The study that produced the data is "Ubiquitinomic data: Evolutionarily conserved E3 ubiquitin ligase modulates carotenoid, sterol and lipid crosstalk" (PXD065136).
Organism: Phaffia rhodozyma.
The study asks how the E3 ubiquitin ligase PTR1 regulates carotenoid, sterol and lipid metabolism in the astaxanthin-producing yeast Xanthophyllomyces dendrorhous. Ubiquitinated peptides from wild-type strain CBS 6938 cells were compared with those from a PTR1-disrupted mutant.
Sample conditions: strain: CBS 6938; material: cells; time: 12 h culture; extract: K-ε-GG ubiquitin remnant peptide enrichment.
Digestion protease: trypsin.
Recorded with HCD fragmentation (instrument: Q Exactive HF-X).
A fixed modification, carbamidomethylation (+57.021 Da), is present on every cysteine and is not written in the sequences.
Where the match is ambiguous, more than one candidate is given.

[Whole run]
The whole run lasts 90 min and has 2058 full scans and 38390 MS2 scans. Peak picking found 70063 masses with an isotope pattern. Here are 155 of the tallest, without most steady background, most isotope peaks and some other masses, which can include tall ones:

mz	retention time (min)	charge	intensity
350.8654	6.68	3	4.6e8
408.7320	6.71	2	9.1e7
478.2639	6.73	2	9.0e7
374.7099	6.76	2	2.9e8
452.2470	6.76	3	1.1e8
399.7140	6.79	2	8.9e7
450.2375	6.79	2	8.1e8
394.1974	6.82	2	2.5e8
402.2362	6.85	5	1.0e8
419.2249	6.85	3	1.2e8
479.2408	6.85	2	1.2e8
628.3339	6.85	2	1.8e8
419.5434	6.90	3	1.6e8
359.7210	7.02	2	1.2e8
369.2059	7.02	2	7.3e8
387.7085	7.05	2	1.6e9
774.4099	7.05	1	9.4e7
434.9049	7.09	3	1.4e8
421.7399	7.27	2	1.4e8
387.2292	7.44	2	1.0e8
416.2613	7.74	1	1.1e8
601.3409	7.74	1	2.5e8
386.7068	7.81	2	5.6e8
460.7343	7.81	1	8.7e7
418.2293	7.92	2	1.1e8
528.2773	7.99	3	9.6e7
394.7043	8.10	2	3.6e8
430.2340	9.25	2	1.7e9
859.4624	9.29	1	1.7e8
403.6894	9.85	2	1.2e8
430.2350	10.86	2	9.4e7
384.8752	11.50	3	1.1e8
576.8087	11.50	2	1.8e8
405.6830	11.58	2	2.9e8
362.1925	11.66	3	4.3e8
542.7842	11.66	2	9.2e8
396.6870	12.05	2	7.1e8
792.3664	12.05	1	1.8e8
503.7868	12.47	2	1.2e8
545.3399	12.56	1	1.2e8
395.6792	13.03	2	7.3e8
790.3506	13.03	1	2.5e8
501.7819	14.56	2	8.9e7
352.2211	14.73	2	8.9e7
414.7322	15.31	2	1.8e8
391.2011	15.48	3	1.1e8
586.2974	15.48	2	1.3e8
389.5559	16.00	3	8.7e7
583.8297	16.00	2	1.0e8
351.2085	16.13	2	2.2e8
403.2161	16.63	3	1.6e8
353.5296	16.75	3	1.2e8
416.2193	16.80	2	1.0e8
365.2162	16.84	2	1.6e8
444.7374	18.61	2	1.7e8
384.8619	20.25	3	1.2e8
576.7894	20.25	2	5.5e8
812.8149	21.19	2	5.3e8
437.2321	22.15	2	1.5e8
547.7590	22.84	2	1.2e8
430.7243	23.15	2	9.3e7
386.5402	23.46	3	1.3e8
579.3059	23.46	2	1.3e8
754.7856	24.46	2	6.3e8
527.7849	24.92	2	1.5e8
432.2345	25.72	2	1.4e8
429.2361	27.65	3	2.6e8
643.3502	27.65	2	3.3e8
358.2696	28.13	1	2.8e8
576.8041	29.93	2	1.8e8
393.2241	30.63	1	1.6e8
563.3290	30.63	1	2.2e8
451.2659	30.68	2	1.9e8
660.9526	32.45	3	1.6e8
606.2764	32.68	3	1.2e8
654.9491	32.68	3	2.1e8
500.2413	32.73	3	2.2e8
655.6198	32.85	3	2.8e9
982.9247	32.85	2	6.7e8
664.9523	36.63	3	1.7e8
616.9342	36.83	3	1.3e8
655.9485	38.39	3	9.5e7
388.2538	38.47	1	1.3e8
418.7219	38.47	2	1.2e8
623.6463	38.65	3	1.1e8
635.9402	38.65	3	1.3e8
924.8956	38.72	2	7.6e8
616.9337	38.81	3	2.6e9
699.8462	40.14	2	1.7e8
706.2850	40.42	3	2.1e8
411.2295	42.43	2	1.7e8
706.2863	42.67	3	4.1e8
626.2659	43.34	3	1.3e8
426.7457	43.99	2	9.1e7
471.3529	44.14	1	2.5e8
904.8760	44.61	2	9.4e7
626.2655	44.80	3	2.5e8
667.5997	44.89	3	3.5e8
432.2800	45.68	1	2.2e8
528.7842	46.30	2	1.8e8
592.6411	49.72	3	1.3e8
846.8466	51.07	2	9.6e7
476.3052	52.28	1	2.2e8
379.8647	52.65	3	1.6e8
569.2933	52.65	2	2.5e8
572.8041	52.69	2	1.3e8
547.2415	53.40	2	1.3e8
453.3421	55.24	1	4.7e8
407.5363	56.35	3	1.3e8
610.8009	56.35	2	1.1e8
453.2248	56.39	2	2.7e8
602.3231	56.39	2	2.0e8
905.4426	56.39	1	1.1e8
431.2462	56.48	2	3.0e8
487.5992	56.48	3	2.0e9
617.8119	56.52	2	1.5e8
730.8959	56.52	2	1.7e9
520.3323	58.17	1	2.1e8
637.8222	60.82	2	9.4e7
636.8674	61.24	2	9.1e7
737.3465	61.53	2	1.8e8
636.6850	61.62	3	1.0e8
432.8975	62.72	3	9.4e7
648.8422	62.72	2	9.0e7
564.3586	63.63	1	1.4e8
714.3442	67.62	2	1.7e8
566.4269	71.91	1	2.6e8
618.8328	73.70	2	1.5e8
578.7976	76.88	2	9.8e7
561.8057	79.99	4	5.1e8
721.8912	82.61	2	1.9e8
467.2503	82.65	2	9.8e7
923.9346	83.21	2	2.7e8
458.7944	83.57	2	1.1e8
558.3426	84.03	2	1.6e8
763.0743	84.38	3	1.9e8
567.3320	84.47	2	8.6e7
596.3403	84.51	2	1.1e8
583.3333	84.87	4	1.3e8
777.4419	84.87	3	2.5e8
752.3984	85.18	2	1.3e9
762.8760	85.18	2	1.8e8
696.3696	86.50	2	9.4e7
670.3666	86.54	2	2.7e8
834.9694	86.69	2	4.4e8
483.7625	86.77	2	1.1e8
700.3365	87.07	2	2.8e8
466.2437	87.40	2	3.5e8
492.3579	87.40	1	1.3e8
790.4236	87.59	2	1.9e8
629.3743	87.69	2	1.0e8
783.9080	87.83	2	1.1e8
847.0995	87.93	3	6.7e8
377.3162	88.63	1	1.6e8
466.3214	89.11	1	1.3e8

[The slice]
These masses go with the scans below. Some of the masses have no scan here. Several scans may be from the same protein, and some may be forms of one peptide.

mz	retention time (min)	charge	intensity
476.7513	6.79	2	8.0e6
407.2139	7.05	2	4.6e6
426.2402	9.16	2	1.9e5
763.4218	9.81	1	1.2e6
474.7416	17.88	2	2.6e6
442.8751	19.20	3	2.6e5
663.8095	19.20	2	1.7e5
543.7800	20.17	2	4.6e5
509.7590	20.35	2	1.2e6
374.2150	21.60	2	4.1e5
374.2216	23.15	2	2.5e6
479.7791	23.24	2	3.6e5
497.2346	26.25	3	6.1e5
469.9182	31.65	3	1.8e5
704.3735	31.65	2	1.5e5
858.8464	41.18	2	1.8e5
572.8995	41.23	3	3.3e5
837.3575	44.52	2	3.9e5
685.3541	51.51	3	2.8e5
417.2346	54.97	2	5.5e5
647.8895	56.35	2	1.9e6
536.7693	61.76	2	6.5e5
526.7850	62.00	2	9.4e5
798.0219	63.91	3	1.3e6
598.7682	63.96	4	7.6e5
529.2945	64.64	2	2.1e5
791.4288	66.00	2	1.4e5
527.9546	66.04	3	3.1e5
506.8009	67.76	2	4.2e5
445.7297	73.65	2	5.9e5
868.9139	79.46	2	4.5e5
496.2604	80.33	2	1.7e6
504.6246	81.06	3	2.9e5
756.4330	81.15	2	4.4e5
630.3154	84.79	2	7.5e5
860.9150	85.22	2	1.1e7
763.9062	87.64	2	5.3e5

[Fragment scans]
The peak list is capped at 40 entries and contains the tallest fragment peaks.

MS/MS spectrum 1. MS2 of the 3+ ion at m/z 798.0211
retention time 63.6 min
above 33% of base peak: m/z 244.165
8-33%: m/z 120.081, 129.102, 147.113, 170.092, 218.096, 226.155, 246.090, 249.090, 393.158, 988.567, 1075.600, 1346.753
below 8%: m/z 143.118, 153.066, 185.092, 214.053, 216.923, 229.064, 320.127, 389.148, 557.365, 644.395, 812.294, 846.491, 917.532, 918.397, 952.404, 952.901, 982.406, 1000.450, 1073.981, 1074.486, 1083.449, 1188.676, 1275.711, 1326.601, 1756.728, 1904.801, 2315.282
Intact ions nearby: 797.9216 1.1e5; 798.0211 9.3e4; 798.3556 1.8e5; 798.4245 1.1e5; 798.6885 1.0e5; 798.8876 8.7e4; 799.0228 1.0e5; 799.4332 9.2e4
Interpretation: NMFGNMEK[GG]TGLHDQANMDPK, highly likely, 90%
Source protein: chitin synthase (A0A0F7SQE5, Phaffia rhodozyma)
Peak annotations: 120.08 imm(F), 129.10 y1-H2O, 147.11 y1, 218.10 a2, 226.16 y2-H2O, 229.06 b2-NH3, 244.17 y2, 246.09 b2, 393.16 b3, 918.40 y8, 1000.45 y17^2, 1073.98 y18^2, 1074.49 y18^2 13C, 1326.60 y12
Probable co-eluting peptide: TM[Oxidation]ASLSAATTSPSLLK (2+, m/z 797.92): 249.09 b2, 320.13 b3, 557.37 y5, 644.40 y6, 846.49 y8, 917.53 y9, 988.57 y10, 1075.60 y11, 1188.68 y12, 1275.71 y13, 1346.75 y14

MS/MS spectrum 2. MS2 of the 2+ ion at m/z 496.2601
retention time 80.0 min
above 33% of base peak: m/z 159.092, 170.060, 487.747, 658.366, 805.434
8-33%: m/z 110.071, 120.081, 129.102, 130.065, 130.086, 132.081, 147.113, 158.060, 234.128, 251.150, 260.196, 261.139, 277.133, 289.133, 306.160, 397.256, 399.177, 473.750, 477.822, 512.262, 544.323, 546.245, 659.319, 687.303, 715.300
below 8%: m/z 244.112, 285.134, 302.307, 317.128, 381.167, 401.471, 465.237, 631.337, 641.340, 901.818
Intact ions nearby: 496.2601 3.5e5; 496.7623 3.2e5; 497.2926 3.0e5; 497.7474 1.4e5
Interpretation: WFNFHLK, almost certain, 99%
Source protein: Fimbrin (A0A0F7SJ54, Phaffia rhodozyma)
Peak annotations: 110.07 imm(H), 120.08 imm(F), 129.10 y1-H2O, 130.09 y1-NH3, 147.11 y1, 159.09 imm(W), 251.15 int(HL), 260.20 y2, 285.13 int(FH), 306.16 a2, 397.26 y3, 399.18 int(NFH), 487.75 parent-NH3^2, 512.26 int(NFHL), 544.32 y4, 546.25 int(FNFH), 641.34 y5-NH3, 658.37 y5, 715.30 b5-NH3, 805.43 y6

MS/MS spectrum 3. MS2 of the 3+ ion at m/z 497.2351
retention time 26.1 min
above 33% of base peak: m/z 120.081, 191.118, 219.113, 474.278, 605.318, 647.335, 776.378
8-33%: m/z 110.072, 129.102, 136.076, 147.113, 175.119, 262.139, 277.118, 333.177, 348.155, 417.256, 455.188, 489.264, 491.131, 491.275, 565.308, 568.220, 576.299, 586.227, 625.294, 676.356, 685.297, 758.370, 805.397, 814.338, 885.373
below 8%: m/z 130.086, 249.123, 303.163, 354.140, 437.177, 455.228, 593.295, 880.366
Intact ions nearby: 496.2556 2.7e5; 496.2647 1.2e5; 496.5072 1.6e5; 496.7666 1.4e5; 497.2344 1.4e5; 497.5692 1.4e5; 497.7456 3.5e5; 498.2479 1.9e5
Interpretation: TDHTMVEAMGK[GG]R, almost certain, 99%
Source protein: chitin synthase (A0A0F7SQE5, Phaffia rhodozyma)
Peak annotations: 110.07 imm(H), 175.12 y1, 303.16 y4^2, 354.14 b3, 417.26 y2, 437.18 b4-H2O, 455.19 b4, 474.28 y3, 568.22 b5-H2O, 586.23 b5, 605.32 y4, 676.36 y5, 685.30 b6, 805.40 y6, 814.34 b7, 885.37 b8
Probable co-eluting peptide: AFEASGVADK (2+, m/z 497.75): 147.11 y1, 219.11 b2, 262.14 y2, 333.18 y3, 348.16 b3, 489.26 y5, 576.30 y6, 647.34 y7, 776.38 y8

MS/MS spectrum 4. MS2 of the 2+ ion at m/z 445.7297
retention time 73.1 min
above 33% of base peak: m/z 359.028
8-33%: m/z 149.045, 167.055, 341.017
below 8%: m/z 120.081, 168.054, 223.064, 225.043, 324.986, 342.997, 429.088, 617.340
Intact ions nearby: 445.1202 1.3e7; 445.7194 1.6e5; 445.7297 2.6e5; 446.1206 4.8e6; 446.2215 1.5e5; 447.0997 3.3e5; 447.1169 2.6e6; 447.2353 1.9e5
Interpretation: SWPFPTR, about even, 60%
Source protein: Glycoside hydrolase, superfamily (A0A0F7SU86, Phaffia rhodozyma), if the peptide is right
Peak annotations: 120.08 imm(F), 617.34 y5

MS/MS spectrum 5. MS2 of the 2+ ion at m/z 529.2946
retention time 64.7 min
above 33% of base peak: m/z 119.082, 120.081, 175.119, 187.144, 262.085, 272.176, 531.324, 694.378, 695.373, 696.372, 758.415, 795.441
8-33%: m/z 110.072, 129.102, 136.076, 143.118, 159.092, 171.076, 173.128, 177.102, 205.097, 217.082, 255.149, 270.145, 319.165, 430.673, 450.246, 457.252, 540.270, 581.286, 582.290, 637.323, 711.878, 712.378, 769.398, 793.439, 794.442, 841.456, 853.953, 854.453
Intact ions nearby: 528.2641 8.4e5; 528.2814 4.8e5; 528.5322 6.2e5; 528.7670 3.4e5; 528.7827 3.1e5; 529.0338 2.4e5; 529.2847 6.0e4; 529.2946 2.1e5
Interpretation: WISLTPQGR, highly likely, 90%
Source protein: D-arabinitol 2-dehydrogenase (A0A0F7SJS2, Phaffia rhodozyma)
Peak annotations: 159.09 imm(W), 175.12 y1, 272.18 a2, 457.25 y4, 758.42 y7

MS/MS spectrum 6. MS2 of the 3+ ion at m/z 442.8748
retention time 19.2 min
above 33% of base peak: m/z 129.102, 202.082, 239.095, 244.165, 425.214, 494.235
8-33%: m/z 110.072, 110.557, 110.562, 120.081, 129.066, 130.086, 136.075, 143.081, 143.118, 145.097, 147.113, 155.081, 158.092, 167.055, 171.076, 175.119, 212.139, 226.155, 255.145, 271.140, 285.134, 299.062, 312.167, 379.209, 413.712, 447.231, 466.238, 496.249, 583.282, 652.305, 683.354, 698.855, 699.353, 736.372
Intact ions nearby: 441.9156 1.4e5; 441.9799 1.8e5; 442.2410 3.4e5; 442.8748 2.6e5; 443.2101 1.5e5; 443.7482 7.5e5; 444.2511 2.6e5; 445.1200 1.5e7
Interpretation: TGLHDQANMDPK, highly likely, 90%
Source protein: chitin synthase (A0A0F7SQE5, Phaffia rhodozyma)
Peak annotations: 110.07 imm(H), 129.10 y1-H2O, 130.09 y1-NH3, 147.11 y1, 226.16 y2-H2O, 244.17 y2, 652.31 b6

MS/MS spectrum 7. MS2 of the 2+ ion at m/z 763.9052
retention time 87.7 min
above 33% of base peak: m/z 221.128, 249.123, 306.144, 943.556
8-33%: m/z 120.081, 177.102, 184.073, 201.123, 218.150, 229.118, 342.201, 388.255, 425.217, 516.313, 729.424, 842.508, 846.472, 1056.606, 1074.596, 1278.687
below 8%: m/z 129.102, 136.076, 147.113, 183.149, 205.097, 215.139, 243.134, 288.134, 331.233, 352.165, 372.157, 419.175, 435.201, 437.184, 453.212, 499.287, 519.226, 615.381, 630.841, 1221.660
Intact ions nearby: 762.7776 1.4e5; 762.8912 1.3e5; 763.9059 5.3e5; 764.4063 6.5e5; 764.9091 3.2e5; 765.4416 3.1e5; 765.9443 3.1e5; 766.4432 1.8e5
Interpretation: TFGFMTINVQGLAK, almost certain, 99%
Source protein: Glycoside hydrolase, superfamily (A0A0F7SU86, Phaffia rhodozyma)
Peak annotations: 120.08 imm(F), 129.10 y1-H2O, 147.11 y1, 177.10 int(FG-CO), 201.12 y2-NH3, 205.10 int(FG), 215.14 int(TI), 218.15 y2, 221.13 a2, 249.12 b2, 288.13 b3-H2O, 306.14 b3, 331.23 y3, 352.17 int(FGF), 388.26 y4, 425.22 a4, 435.20 b4-H2O, 437.18 int(GFMT), 453.21 b4, 499.29 y5-NH3, 516.31 y5, 615.38 y6, 630.84 y12-H2O^2, 729.42 y7, 842.51 y8, 943.56 y9, 1074.60 y10, 1221.66 y11, 1278.69 y12

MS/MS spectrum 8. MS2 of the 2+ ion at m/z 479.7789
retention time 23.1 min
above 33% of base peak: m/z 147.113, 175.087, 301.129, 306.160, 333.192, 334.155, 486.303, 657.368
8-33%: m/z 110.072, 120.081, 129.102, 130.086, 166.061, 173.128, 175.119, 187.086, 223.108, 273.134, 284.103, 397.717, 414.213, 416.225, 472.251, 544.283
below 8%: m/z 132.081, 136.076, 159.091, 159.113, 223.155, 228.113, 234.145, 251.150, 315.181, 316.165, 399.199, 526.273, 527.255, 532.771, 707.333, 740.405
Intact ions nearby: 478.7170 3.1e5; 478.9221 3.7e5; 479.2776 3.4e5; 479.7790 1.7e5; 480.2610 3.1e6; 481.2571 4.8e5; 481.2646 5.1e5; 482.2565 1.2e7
Interpretation: SLRDPTLR selected as M+1, less likely, 35%
Source protein: Fimbrin (A0A0F7SJ54, Phaffia rhodozyma), if the peptide is right
Peak annotations: 173.13 a2, 175.12 y1, 228.11 b4-NH3^2, 472.25 b4, 486.30 y4, 740.41 y6-NH3

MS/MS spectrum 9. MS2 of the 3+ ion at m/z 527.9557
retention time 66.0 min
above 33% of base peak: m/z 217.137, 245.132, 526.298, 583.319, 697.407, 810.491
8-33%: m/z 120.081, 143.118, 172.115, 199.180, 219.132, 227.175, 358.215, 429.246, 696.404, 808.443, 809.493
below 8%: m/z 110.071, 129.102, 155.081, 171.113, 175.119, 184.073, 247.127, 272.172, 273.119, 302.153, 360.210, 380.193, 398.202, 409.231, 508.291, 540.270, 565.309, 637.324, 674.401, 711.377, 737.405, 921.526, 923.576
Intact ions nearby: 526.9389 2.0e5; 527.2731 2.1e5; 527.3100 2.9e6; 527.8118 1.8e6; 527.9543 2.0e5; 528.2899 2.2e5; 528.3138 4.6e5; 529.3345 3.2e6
Interpretation: GLFASNAIATQVHPR, highly likely, 90%
Source protein: chitin synthase (A0A0F7SQE5, Phaffia rhodozyma)
Peak annotations: 110.07 imm(H), 120.08 imm(F), 143.12 a2, 171.11 b2, 175.12 y1, 272.17 y2, 409.23 y3, 737.41 y6, 808.44 y7, 921.53 y8
Probable co-eluting peptide: MILIGPPGAGK (2+, m/z 527.31): 245.13 b2, 358.22 b3, 429.25 y5, 526.30 y6, 583.32 y7, 696.40 y8, 809.49 y9

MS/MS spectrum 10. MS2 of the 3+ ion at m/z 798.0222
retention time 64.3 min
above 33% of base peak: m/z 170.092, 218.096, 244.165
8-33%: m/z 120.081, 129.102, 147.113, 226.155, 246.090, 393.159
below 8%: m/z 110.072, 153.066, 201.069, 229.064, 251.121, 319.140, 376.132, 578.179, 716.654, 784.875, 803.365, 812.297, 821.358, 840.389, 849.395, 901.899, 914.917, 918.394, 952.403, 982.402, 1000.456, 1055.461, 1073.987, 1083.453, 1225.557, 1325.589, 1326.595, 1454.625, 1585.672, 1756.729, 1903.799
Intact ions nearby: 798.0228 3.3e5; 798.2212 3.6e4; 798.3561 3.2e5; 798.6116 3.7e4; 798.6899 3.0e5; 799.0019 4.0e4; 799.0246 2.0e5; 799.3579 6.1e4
The same precursor as scan 1. Recurring here: scan 1's b2, b3, y1, y2, y8, y12, y17^2 and y18^2.
Interpretation: NMFGNMEK[GG]TGLHDQANMDPK, almost certain, 99%
Source protein: chitin synthase (A0A0F7SQE5, Phaffia rhodozyma)
Peak annotations: 110.07 imm(H), 120.08 imm(F), 129.10 y1-H2O, 147.11 y1, 218.10 a2, 226.16 y2-H2O, 229.06 b2-NH3, 244.17 y2, 246.09 b2, 319.14 int(FGN), 376.13 b3-NH3, 393.16 b3, 784.88 y13^2, 803.37 y7, 840.39 y14-H2O^2, 849.40 y14^2, 914.92 y15^2, 918.39 y8, 1000.46 y17^2, 1055.46 y9, 1073.99 y18^2, 1225.56 y11, 1326.60 y12

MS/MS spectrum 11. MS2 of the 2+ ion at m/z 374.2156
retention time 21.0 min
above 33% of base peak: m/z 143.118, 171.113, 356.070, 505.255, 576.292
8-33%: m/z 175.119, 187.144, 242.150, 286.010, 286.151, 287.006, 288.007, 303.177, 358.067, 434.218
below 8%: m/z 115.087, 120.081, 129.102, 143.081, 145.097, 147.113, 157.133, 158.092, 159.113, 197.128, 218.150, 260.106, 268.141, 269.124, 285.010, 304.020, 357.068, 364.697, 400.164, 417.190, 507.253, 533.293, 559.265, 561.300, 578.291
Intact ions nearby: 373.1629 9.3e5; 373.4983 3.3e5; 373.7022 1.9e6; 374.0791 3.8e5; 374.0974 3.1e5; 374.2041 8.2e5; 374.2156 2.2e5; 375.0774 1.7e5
Interpretation: TIDSLAK, more likely than not, 75% or TLDSLAK, less likely, 15%
Leucine and isoleucine cannot be told apart here.
Source protein: chitin synthase (A0A0F7SQE5, Phaffia rhodozyma)
Peak annotations under the best match: 129.10 y1-H2O, 147.11 y1, 187.14 a2, 197.13 b2-H2O, 218.15 y2, 417.19 b4, 533.29 y5
Probable co-eluting peptide: GLAAMQR (2+, m/z 373.70): 171.11 b2, 175.12 y1, 242.15 b3, 303.18 y2, 434.22 y3, 505.26 y4, 576.29 y5

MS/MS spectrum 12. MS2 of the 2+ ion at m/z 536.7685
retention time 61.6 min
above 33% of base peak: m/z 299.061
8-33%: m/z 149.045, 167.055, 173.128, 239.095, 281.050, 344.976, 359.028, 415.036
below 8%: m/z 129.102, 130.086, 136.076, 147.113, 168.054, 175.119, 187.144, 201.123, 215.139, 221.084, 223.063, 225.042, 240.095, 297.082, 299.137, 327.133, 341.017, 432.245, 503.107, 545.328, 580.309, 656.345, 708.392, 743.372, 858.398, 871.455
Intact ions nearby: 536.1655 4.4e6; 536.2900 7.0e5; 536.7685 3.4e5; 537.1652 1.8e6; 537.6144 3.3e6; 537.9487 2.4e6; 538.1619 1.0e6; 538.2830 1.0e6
Interpretation: TLDYYLER, highly likely, 90%
Source protein: chitin synthase (A0A0F7SQE5, Phaffia rhodozyma)
Peak annotations: 136.08 imm(Y), 175.12 y1, 187.14 a2, 215.14 b2, 580.31 y4, 743.37 y5, 858.40 y6
Probable co-eluting peptide: SLYYLPSTK (2+, m/z 536.29): 147.11 y1, 201.12 b2, 432.25 y4, 545.33 y5, 708.39 y6, 871.46 y7

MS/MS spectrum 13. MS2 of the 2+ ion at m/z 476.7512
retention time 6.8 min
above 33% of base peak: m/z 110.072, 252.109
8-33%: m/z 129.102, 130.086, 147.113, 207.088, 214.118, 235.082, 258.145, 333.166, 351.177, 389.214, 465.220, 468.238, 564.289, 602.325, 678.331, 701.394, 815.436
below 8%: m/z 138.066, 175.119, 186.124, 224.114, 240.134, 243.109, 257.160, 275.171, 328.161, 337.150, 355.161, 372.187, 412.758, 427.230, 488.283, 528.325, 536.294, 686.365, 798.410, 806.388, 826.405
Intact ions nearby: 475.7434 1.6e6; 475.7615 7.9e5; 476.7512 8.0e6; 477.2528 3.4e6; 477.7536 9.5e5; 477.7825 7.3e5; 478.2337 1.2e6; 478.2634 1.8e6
Interpretation: HNVNVNQK, almost certain, 99%
Source protein: Chorismate mutase (A0A0F7SJZ4, Phaffia rhodozyma)
Peak annotations: 110.07 imm(H), 129.10 y1-H2O, 130.09 y1-NH3, 147.11 y1, 186.12 int(NV-CO), 214.12 int(NV), 224.11 a2, 235.08 b2-NH3, 243.11 int(NQ), 252.11 b2, 257.16 y2-H2O, 258.15 y2-NH3, 275.17 y2, 328.16 int(NVN), 333.17 b3-H2O, 351.18 b3, 372.19 y3-NH3, 389.21 y3, 427.23 int(NVNV), 465.22 b4, 468.24 parent-NH3^2, 488.28 y4, 536.29 a5, 564.29 b5, 602.33 y5, 678.33 b6, 701.39 y6, 798.41 y7-NH3, 806.39 b7, 815.44 y7

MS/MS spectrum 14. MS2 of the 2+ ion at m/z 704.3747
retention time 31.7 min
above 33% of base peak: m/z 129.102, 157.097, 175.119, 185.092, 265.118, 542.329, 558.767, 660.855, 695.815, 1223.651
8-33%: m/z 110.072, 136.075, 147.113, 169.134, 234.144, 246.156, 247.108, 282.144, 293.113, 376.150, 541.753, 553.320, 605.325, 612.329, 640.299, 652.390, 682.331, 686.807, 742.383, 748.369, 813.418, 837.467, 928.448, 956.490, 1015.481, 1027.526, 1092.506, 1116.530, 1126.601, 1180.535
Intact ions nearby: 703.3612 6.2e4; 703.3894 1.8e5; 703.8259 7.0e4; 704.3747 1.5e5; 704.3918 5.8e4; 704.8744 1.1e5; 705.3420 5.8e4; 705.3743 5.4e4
Interpretation: SPPVAYNHPGLQK, almost certain, 99%
Source protein: non-specific serine/threonine protein kinase (A0A0F7SV38, Phaffia rhodozyma)
Peak annotations: 110.07 imm(H), 129.10 y1-H2O, 136.08 imm(Y), 147.11 y1, 157.10 a2, 185.09 b2, 282.14 b3, 542.33 y5, 612.33 y11^2, 660.86 y12^2, 682.33 int(PVAYNH), 956.49 y8, 1027.53 y9, 1126.60 y10, 1223.65 y11

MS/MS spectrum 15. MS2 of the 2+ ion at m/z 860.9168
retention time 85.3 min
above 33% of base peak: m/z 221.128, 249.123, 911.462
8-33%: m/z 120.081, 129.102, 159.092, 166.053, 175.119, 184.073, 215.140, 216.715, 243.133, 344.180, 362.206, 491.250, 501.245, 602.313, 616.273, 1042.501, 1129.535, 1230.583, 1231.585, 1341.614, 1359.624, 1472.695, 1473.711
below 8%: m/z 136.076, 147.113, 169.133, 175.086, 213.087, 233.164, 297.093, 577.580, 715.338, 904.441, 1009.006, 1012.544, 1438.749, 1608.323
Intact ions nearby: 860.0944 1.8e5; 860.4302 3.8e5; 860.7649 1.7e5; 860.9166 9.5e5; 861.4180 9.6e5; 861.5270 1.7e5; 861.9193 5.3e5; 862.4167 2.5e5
Interpretation: TFIETSMPVVDYYR, almost certain, 99%
Source protein: Uridylate kinase (A0A0F7SRV9, Phaffia rhodozyma)
Peak annotations: 120.08 imm(F), 136.08 imm(Y), 175.12 y1, 215.14 int(IE-CO), 221.13 a2, 243.13 int(IE), 249.12 b2, 344.18 int(IET), 362.21 b3, 491.25 b4, 501.25 y3, 616.27 y4, 715.34 y5, 911.46 y7, 1042.50 y8, 1129.54 y9, 1230.58 y10, 1231.59 y10 13C, 1341.61 y11-H2O, 1359.62 y11, 1472.70 y12, 1473.71 y12 13C

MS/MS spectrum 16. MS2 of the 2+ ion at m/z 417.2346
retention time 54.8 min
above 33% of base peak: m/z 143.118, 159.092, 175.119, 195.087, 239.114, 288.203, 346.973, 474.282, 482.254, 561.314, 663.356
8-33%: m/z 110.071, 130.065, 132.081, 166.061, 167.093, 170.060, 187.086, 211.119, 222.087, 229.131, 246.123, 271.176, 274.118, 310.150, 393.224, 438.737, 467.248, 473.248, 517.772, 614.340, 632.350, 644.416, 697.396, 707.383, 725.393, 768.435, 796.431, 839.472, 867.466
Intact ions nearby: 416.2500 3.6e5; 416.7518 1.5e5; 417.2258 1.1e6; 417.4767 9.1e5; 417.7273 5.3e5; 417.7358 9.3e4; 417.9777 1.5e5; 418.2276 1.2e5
Interpretation: GLGNVFAR, highly likely, 90%
Source protein: D-arabinitol 2-dehydrogenase (A0A0F7SJS2, Phaffia rhodozyma)
Peak annotations: 143.12 a2, 175.12 y1, 229.13 y2-NH3, 393.22 y3, 474.28 y4-H2O, 663.36 y6

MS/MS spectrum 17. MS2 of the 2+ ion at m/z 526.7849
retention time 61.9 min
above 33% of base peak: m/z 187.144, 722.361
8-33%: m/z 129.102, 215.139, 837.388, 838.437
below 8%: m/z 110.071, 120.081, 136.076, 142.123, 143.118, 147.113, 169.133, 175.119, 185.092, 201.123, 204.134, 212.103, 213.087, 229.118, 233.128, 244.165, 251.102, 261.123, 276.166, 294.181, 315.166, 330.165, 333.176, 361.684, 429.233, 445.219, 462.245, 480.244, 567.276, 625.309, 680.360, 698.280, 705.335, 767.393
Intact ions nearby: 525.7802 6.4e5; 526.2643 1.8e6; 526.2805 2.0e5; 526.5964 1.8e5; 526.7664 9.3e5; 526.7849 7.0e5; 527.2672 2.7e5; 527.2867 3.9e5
Interpretation: TLASLSFEGK, almost certain, 99%
Source protein: D-arabinitol 2-dehydrogenase (A0A0F7SJS2, Phaffia rhodozyma)
Peak annotations: 120.08 imm(F), 129.10 y1-H2O, 147.11 y1, 187.14 a2, 201.12 int(SL), 204.13 y2, 215.14 b2, 315.17 y3-H2O, 333.18 y3, 480.24 y4, 567.28 y5, 680.36 y6, 767.39 y7, 838.44 y8
Probable co-eluting peptide: TLDPYWTR (2+, m/z 526.26): 175.12 y1, 276.17 y2, 330.17 b3, 462.25 y3, 625.31 y4, 722.36 y5, 837.39 y6

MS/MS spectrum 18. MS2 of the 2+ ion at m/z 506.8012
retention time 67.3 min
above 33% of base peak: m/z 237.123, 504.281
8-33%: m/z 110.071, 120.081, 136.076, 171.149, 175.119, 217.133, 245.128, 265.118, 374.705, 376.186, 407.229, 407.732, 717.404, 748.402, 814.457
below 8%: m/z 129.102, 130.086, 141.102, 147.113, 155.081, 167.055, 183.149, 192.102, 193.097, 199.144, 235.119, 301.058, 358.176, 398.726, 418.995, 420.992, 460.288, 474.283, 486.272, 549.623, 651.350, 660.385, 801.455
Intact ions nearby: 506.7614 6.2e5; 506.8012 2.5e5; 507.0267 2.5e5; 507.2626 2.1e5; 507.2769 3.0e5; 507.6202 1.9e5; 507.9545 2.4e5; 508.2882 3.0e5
Interpretation: VVPGSVIWR, almost certain, 99%
Source protein: Fimbrin (A0A0F7SJ54, Phaffia rhodozyma)
Peak annotations: 171.15 a2, 175.12 y1, 199.14 b2, 398.73 y7-H2O^2, 407.73 y7^2, 474.28 y3, 660.39 y5, 717.40 y6, 814.46 y7
Probable co-eluting peptide: TYPFPPYK (2+, m/z 506.76): 147.11 y1, 265.12 b2, 407.23 y3, 504.28 y4, 651.35 y5, 748.40 y6

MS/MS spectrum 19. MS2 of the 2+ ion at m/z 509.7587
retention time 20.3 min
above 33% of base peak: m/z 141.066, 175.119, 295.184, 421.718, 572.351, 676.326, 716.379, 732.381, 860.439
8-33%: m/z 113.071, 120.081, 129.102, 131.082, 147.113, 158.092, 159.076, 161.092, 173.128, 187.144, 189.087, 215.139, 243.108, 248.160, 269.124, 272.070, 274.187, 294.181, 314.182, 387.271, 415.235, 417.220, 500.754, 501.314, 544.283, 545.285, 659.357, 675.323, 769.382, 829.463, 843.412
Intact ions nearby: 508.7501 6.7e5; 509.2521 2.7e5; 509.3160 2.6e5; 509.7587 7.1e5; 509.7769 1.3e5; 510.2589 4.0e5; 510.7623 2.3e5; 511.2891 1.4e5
Interpretation: GTQCANLVR, almost certain, 99%
Source protein: Uridylate kinase (A0A0F7SRV9, Phaffia rhodozyma)
Peak annotations: 131.08 a2, 141.07 b2-H2O, 158.09 y1-NH3, 159.08 b2, 175.12 y1, 269.12 b3-H2O, 274.19 y2, 387.27 y3, 500.75 parent-H2O^2, 501.31 y4, 572.35 y5, 732.38 y6, 843.41 y7-NH3, 860.44 y7

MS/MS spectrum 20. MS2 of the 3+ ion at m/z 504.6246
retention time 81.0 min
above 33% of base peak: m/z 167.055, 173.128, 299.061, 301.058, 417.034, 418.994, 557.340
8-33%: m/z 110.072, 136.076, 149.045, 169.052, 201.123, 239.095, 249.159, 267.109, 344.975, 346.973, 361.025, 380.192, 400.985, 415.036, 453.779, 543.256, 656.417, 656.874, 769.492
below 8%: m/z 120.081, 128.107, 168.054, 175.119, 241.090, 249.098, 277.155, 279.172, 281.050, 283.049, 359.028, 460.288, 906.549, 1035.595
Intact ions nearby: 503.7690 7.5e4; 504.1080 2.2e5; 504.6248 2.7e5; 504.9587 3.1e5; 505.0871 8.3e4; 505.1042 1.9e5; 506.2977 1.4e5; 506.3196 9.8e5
Interpretation: SIYIEHIVPAITR, almost certain, 99%
Source protein: Chorismate mutase (A0A0F7SJZ4, Phaffia rhodozyma)
Peak annotations: 110.07 imm(H), 136.08 imm(Y), 173.13 a2, 175.12 y1, 201.12 b2, 279.17 y5^2, 380.19 int(IEH), 453.78 y8^2, 460.29 y4, 543.26 int(YIEH), 557.34 y5, 769.49 y7, 906.55 y8, 1035.60 y9

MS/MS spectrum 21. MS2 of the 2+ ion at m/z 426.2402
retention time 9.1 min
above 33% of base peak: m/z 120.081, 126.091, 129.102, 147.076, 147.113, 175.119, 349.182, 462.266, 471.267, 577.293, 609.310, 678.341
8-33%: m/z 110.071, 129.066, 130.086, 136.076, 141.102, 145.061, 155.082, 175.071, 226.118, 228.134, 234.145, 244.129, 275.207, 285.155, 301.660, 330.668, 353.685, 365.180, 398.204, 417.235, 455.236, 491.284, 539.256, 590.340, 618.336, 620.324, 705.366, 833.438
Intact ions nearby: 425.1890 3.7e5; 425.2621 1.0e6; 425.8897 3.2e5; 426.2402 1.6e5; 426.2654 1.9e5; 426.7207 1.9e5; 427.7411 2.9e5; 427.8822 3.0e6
Interpretation: RVTNFSK, about even, 50%
Source protein: Fimbrin (A0A0F7SJ54, Phaffia rhodozyma), if the peptide is right
Peak annotations: 120.08 imm(F), 129.10 y1-H2O, 130.09 y1-NH3, 147.11 y1, 234.15 y2, 417.24 parent-H2O^2, 471.27 b4, 590.34 a5, 618.34 b5, 678.34 y6-NH3, 705.37 b6

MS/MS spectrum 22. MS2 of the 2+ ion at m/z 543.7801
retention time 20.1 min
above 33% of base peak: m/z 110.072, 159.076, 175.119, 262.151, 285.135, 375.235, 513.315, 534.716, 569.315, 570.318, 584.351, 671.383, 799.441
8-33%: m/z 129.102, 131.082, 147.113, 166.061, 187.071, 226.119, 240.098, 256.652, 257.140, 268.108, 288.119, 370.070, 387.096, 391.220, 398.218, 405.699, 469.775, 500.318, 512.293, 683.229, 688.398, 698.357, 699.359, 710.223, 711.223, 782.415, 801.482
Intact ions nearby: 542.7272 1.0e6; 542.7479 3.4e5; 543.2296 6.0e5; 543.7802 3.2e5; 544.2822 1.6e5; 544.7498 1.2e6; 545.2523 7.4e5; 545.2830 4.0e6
Interpretation: TGEQSAPQIR, almost certain, 99%
Source protein: chitin synthase (A0A0F7SQE5, Phaffia rhodozyma)
Peak annotations: 131.08 a2, 159.08 b2, 175.12 y1, 288.12 b3, 391.22 y7-H2O^2, 513.32 y4, 584.35 y5, 671.38 y6, 782.42 y7-NH3, 799.44 y7

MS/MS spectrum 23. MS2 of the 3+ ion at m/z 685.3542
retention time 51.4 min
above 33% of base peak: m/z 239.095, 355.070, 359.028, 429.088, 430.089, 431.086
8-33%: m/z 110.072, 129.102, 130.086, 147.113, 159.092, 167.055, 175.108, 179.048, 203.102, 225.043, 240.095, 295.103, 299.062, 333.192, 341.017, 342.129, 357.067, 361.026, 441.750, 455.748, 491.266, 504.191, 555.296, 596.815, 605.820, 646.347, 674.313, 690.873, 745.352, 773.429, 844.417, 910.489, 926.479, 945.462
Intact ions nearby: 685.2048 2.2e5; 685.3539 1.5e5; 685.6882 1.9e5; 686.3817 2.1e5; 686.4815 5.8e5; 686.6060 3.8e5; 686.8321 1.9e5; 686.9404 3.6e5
Interpretation: TTFVRPAHAQTVAPDEWK, almost certain, 99%
Source protein: chitin synthase (A0A0F7SQE5, Phaffia rhodozyma)
Peak annotations: 110.07 imm(H), 129.10 y1-H2O, 130.09 y1-NH3, 147.11 y1, 159.09 imm(W), 175.11 a2, 203.10 b2, 333.19 y2, 342.13 int(PDE), 455.75 b8^2, 491.27 b9^2, 555.30 b10^2, 596.82 b11-H2O^2, 605.82 b11^2, 646.35 b12-H2O^2, 674.31 y5, 690.87 b13^2, 745.35 y6, 773.43 b7, 844.42 y7, 910.49 b8, 926.48 y16^2, 945.46 y8

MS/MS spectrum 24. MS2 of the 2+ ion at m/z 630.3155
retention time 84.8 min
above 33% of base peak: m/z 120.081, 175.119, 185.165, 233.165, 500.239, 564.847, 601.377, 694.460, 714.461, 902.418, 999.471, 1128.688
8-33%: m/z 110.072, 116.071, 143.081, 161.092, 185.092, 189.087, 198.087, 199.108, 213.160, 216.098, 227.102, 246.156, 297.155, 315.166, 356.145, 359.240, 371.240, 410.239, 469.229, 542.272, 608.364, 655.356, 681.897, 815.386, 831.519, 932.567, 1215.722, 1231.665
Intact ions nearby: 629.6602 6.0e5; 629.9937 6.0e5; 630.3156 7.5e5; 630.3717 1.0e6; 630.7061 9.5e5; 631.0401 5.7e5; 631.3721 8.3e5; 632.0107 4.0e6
Interpretation: FLPSCLYFGR, almost certain, 99%
Source protein: Glycoside hydrolase, superfamily (A0A0F7SU86, Phaffia rhodozyma)
Peak annotations: 120.08 imm(F), 175.12 y1, 233.17 a2, 500.24 y8^2, 542.27 y4, 655.36 y5, 815.39 y6, 902.42 y7, 999.47 y8

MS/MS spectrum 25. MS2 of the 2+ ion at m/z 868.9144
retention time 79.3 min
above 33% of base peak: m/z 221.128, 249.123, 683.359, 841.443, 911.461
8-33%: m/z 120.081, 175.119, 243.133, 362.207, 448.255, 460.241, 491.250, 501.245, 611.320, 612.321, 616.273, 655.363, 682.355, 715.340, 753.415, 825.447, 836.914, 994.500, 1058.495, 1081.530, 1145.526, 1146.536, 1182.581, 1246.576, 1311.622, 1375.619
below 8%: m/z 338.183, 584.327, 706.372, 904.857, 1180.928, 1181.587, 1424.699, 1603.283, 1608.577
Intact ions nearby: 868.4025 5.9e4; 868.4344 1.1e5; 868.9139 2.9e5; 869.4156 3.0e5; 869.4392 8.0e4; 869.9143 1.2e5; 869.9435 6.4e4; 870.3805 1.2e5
Relative to scan 15, the neutral mass is about 16.00 Da heavier. The peaks in common include scan 15's b2, b3, b4, y1, y3, y4, y5 and y7. Shifted by that mass: scan 15's y8 to 1058.50, y9 to 1145.53, y10 to 1246.58, y11 to 1375.62.
Interpretation: TFIETSM[Oxidation]PVVDYYR, almost certain, 99%
Source protein: Uridylate kinase (A0A0F7SRV9, Phaffia rhodozyma)
Peak annotations: 120.08 imm(F), 175.12 y1, 221.13 a2, 243.13 int(IE), 249.12 b2, 338.18 y2, 362.21 b3, 491.25 b4, 501.25 y3, 616.27 y4, 715.34 y5, 836.91 parent-CH4SO^2, 911.46 y7, 994.50 y8-CH4SO, 1058.50 y8, 1081.53 y9-CH4SO, 1145.53 y9, 1146.54 y9 13C, 1182.58 y10-CH4SO, 1246.58 y10, 1311.62 y11-CH4SO, 1375.62 y11, 1424.70 y12-CH4SO

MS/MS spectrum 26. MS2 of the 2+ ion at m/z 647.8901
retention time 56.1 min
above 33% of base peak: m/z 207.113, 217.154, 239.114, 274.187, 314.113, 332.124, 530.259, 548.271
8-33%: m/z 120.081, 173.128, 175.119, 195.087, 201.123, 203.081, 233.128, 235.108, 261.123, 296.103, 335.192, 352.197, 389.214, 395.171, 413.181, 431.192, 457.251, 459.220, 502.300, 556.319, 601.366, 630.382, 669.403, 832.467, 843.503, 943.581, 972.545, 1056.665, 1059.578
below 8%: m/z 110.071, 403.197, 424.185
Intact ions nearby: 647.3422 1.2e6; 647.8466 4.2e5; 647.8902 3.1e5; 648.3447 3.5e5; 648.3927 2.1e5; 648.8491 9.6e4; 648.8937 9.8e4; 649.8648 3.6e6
Interpretation: THLTIVPVVTSK, highly likely, 90%
Source protein: chitin synthase (A0A0F7SQE5, Phaffia rhodozyma)
Peak annotations: 110.07 imm(H), 239.11 b2, 335.19 y3, 352.20 b3, 630.38 y6, 843.50 b8-H2O, 943.58 y9, 1056.67 y10

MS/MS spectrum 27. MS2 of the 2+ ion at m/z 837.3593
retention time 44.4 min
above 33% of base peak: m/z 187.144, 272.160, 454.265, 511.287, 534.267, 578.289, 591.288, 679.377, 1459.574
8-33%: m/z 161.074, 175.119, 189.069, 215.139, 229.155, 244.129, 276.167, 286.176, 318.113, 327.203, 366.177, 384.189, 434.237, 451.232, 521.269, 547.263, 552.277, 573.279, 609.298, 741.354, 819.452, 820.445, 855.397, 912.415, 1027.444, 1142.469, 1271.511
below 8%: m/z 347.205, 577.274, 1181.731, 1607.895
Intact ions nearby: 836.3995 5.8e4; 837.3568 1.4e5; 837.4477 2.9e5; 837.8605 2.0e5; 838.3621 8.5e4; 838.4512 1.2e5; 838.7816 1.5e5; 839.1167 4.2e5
Interpretation: TLGMEDDGNYGSSATR, almost certain, 99%
Source protein: Chorismate mutase (A0A0F7SJZ4, Phaffia rhodozyma)
Peak annotations: 161.07 int(GM-CO), 175.12 y1, 187.14 a2, 189.07 int(GM), 215.14 b2, 272.16 b3, 276.17 y2, 318.11 int(GME), 347.21 y3, 434.24 y4, 521.27 y5, 578.29 y6, 741.35 y7, 855.40 y8, 912.42 y9, 1027.44 y10, 1142.47 y11, 1271.51 y12, 1459.57 y14

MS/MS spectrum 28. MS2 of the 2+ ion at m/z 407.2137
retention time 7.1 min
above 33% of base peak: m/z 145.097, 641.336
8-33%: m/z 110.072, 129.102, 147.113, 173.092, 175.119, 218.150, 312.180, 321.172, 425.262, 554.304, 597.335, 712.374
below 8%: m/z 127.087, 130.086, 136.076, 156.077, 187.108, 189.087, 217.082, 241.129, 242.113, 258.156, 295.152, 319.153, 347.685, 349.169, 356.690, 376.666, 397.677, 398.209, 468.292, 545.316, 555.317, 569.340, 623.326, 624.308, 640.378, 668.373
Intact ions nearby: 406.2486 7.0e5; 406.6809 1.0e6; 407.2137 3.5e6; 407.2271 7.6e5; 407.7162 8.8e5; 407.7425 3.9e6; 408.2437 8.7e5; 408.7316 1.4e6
Interpretation: TASEIHR, almost certain, 99%
Source protein: glycerol kinase (GUT1, A0A1C9UKZ1, Phaffia rhodozyma)
Peak annotations: 110.07 imm(H), 145.10 a2, 173.09 b2, 175.12 y1, 189.09 int(SE-CO), 217.08 int(SE), 242.11 b3-H2O, 295.15 y2-NH3, 312.18 y2, 321.17 y5^2, 347.69 y6-H2O^2, 356.69 y6^2, 398.21 parent-H2O^2, 425.26 y3, 554.30 y4, 623.33 y5-H2O, 624.31 y5-NH3, 641.34 y5, 712.37 y6

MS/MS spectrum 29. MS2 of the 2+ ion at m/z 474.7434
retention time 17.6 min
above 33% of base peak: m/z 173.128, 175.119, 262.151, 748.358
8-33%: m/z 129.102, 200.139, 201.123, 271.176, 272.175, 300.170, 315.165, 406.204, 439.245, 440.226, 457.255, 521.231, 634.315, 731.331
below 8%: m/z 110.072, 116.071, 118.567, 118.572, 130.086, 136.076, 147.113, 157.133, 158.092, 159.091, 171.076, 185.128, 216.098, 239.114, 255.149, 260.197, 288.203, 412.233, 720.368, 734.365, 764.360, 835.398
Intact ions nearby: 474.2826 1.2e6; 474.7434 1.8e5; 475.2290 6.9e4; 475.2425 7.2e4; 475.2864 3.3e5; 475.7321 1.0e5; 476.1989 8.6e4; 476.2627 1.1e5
Interpretation: TVNIDSSGR, more likely than not, 75%
Source protein: Fimbrin (A0A0F7SJ54, Phaffia rhodozyma), if the peptide is right
Peak annotations: 158.09 y1-NH3, 173.13 a2, 175.12 y1, 201.12 b2, 315.17 b3, 406.20 y4, 521.23 y5, 634.32 y6, 731.33 y7-NH3, 748.36 y7

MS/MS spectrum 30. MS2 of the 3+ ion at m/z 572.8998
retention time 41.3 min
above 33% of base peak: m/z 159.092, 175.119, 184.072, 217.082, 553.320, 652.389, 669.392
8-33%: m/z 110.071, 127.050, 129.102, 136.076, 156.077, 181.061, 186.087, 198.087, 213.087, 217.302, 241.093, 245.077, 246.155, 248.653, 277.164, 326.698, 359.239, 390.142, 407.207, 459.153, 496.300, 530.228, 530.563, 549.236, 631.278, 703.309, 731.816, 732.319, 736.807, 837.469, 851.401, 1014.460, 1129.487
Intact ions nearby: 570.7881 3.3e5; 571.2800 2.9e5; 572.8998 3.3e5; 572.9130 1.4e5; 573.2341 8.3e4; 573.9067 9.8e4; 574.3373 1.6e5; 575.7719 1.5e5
Interpretation: DEPDMDYDSK[GG]TMR, almost certain, 99%
Source protein: chitin synthase (A0A0F7SQE5, Phaffia rhodozyma)
Peak annotations: 136.08 imm(Y), 175.12 y1, 217.08 a2, 245.08 b2, 407.21 y3, 459.15 int(PDMD), 736.81 y11^2, 851.40 y6, 1014.46 y7, 1129.49 y8

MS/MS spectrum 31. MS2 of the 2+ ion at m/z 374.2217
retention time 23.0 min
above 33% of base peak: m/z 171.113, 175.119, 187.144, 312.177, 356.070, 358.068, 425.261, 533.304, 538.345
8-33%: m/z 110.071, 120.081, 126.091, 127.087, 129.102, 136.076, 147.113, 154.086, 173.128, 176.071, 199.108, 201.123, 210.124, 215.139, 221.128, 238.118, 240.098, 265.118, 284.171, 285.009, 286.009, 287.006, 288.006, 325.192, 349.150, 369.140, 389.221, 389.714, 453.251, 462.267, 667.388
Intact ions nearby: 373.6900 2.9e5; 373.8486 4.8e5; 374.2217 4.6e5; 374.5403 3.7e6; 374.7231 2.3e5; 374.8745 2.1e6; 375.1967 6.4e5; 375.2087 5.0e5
Interpretation: not identified

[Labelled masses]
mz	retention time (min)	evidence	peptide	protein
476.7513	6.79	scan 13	HNVNVNQK	Chorismate mutase (A0A0F7SJZ4)
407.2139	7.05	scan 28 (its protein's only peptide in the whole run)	TASEIHR	GUT1 (rests on one peptide)
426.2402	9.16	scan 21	RVTNFSK (only a guess)	Fimbrin (A0A0F7SJ54), if the peptide is right
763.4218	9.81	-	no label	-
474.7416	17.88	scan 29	TVNIDSSGR (uncertain)	Fimbrin (A0A0F7SJ54), if the peptide is right
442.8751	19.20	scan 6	TGLHDQANMDPK	chitin synthase (A0A0F7SQE5)
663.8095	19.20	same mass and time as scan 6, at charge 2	TGLHDQANMDPK	chitin synthase (A0A0F7SQE5)
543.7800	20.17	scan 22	TGEQSAPQIR	chitin synthase (A0A0F7SQE5)
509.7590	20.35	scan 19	GTQCANLVR	Uridylate kinase (A0A0F7SRV9)
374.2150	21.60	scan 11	TIDSLAK (I or L uncertain)	chitin synthase (A0A0F7SQE5)
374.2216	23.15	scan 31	no label	-
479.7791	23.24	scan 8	SLRDPTLR selected as M+1 (only a guess)	Fimbrin (A0A0F7SJ54), if the peptide is right
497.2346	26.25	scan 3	TDHTMVEAMGK[GG]R	chitin synthase (A0A0F7SQE5)
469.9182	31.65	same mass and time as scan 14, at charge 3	SPPVAYNHPGLQK	non-specific serine/threonine protein kinase (A0A0F7SV38)
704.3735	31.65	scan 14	SPPVAYNHPGLQK	non-specific serine/threonine protein kinase (A0A0F7SV38)
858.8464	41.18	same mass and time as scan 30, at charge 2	DEPDMDYDSK[GG]TMR	chitin synthase (A0A0F7SQE5)
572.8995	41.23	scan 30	DEPDMDYDSK[GG]TMR	chitin synthase (A0A0F7SQE5)
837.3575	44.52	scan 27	TLGMEDDGNYGSSATR	Chorismate mutase (A0A0F7SJZ4)
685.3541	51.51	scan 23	TTFVRPAHAQTVAPDEWK	chitin synthase (A0A0F7SQE5)
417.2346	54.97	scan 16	GLGNVFAR	D-arabinitol 2-dehydrogenase (A0A0F7SJS2)
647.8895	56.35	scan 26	THLTIVPVVTSK	chitin synthase (A0A0F7SQE5)
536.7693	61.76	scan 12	TLDYYLER	chitin synthase (A0A0F7SQE5)
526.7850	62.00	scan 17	TLASLSFEGK	D-arabinitol 2-dehydrogenase (A0A0F7SJS2)
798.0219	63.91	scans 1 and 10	NMFGNMEK[GG]TGLHDQANMDPK	chitin synthase (A0A0F7SQE5)
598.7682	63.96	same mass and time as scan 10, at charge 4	NMFGNMEK[GG]TGLHDQANMDPK	chitin synthase (A0A0F7SQE5)
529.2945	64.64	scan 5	WISLTPQGR	D-arabinitol 2-dehydrogenase (A0A0F7SJS2)
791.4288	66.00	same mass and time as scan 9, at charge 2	GLFASNAIATQVHPR	chitin synthase (A0A0F7SQE5)
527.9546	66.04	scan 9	GLFASNAIATQVHPR	chitin synthase (A0A0F7SQE5)
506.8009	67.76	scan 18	VVPGSVIWR	Fimbrin (A0A0F7SJ54)
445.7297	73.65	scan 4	SWPFPTR (uncertain)	Glycoside hydrolase, superfamily (A0A0F7SU86), if the peptide is right
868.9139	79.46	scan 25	TFIETSM[Oxidation]PVVDYYR	Uridylate kinase (A0A0F7SRV9)
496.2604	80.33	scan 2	WFNFHLK	Fimbrin (A0A0F7SJ54)
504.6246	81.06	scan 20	SIYIEHIVPAITR	Chorismate mutase (A0A0F7SJZ4)
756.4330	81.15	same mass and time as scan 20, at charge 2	SIYIEHIVPAITR	Chorismate mutase (A0A0F7SJZ4)
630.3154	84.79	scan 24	FLPSCLYFGR	Glycoside hydrolase, superfamily (A0A0F7SU86)
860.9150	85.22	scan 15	TFIETSMPVVDYYR	Uridylate kinase (A0A0F7SRV9)
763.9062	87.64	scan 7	TFGFMTINVQGLAK	Glycoside hydrolase, superfamily (A0A0F7SU86)

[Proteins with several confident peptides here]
- Scans 1, 3, 6, 9, 10, 11, 12, 22, 23, 26 and 30: 10 peptides of chitin synthase (A0A0F7SQE5, Phaffia rhodozyma). These scans cover residues 197-204, 493-504, 576-590, 634-643, 844-856, 887-906, 1026-1037, 1286-1292 and 1569-1586 of its 1950 residues.
- Scans 2 and 18: 2 peptides of Fimbrin (A0A0F7SJ54, Phaffia rhodozyma). These scans cover residues 281-287 and 436-444 of its 629 residues. Scans 8, 21 and 29 may belong here too.
- Scans 5, 16 and 17: 3 peptides of D-arabinitol 2-dehydrogenase (A0A0F7SJS2, Phaffia rhodozyma). These scans cover residues 101-110, 120-127 and 324-332 of its 368 residues.
- Scans 7 and 24: 2 peptides of Glycoside hydrolase, superfamily (A0A0F7SU86, Phaffia rhodozyma). These scans cover residues 441-454 and 457-466 of its 762 residues. Scan 4 may belong here too.
- Scans 13, 20 and 27: 3 peptides of Chorismate mutase (A0A0F7SJZ4, Phaffia rhodozyma). These scans cover residues 132-139 and 142-170 of its 302 residues.
- Scans 15, 19 and 25: 2 peptides of Uridylate kinase (A0A0F7SRV9, Phaffia rhodozyma). These scans cover residues 30-38 and 171-184 of its 215 residues.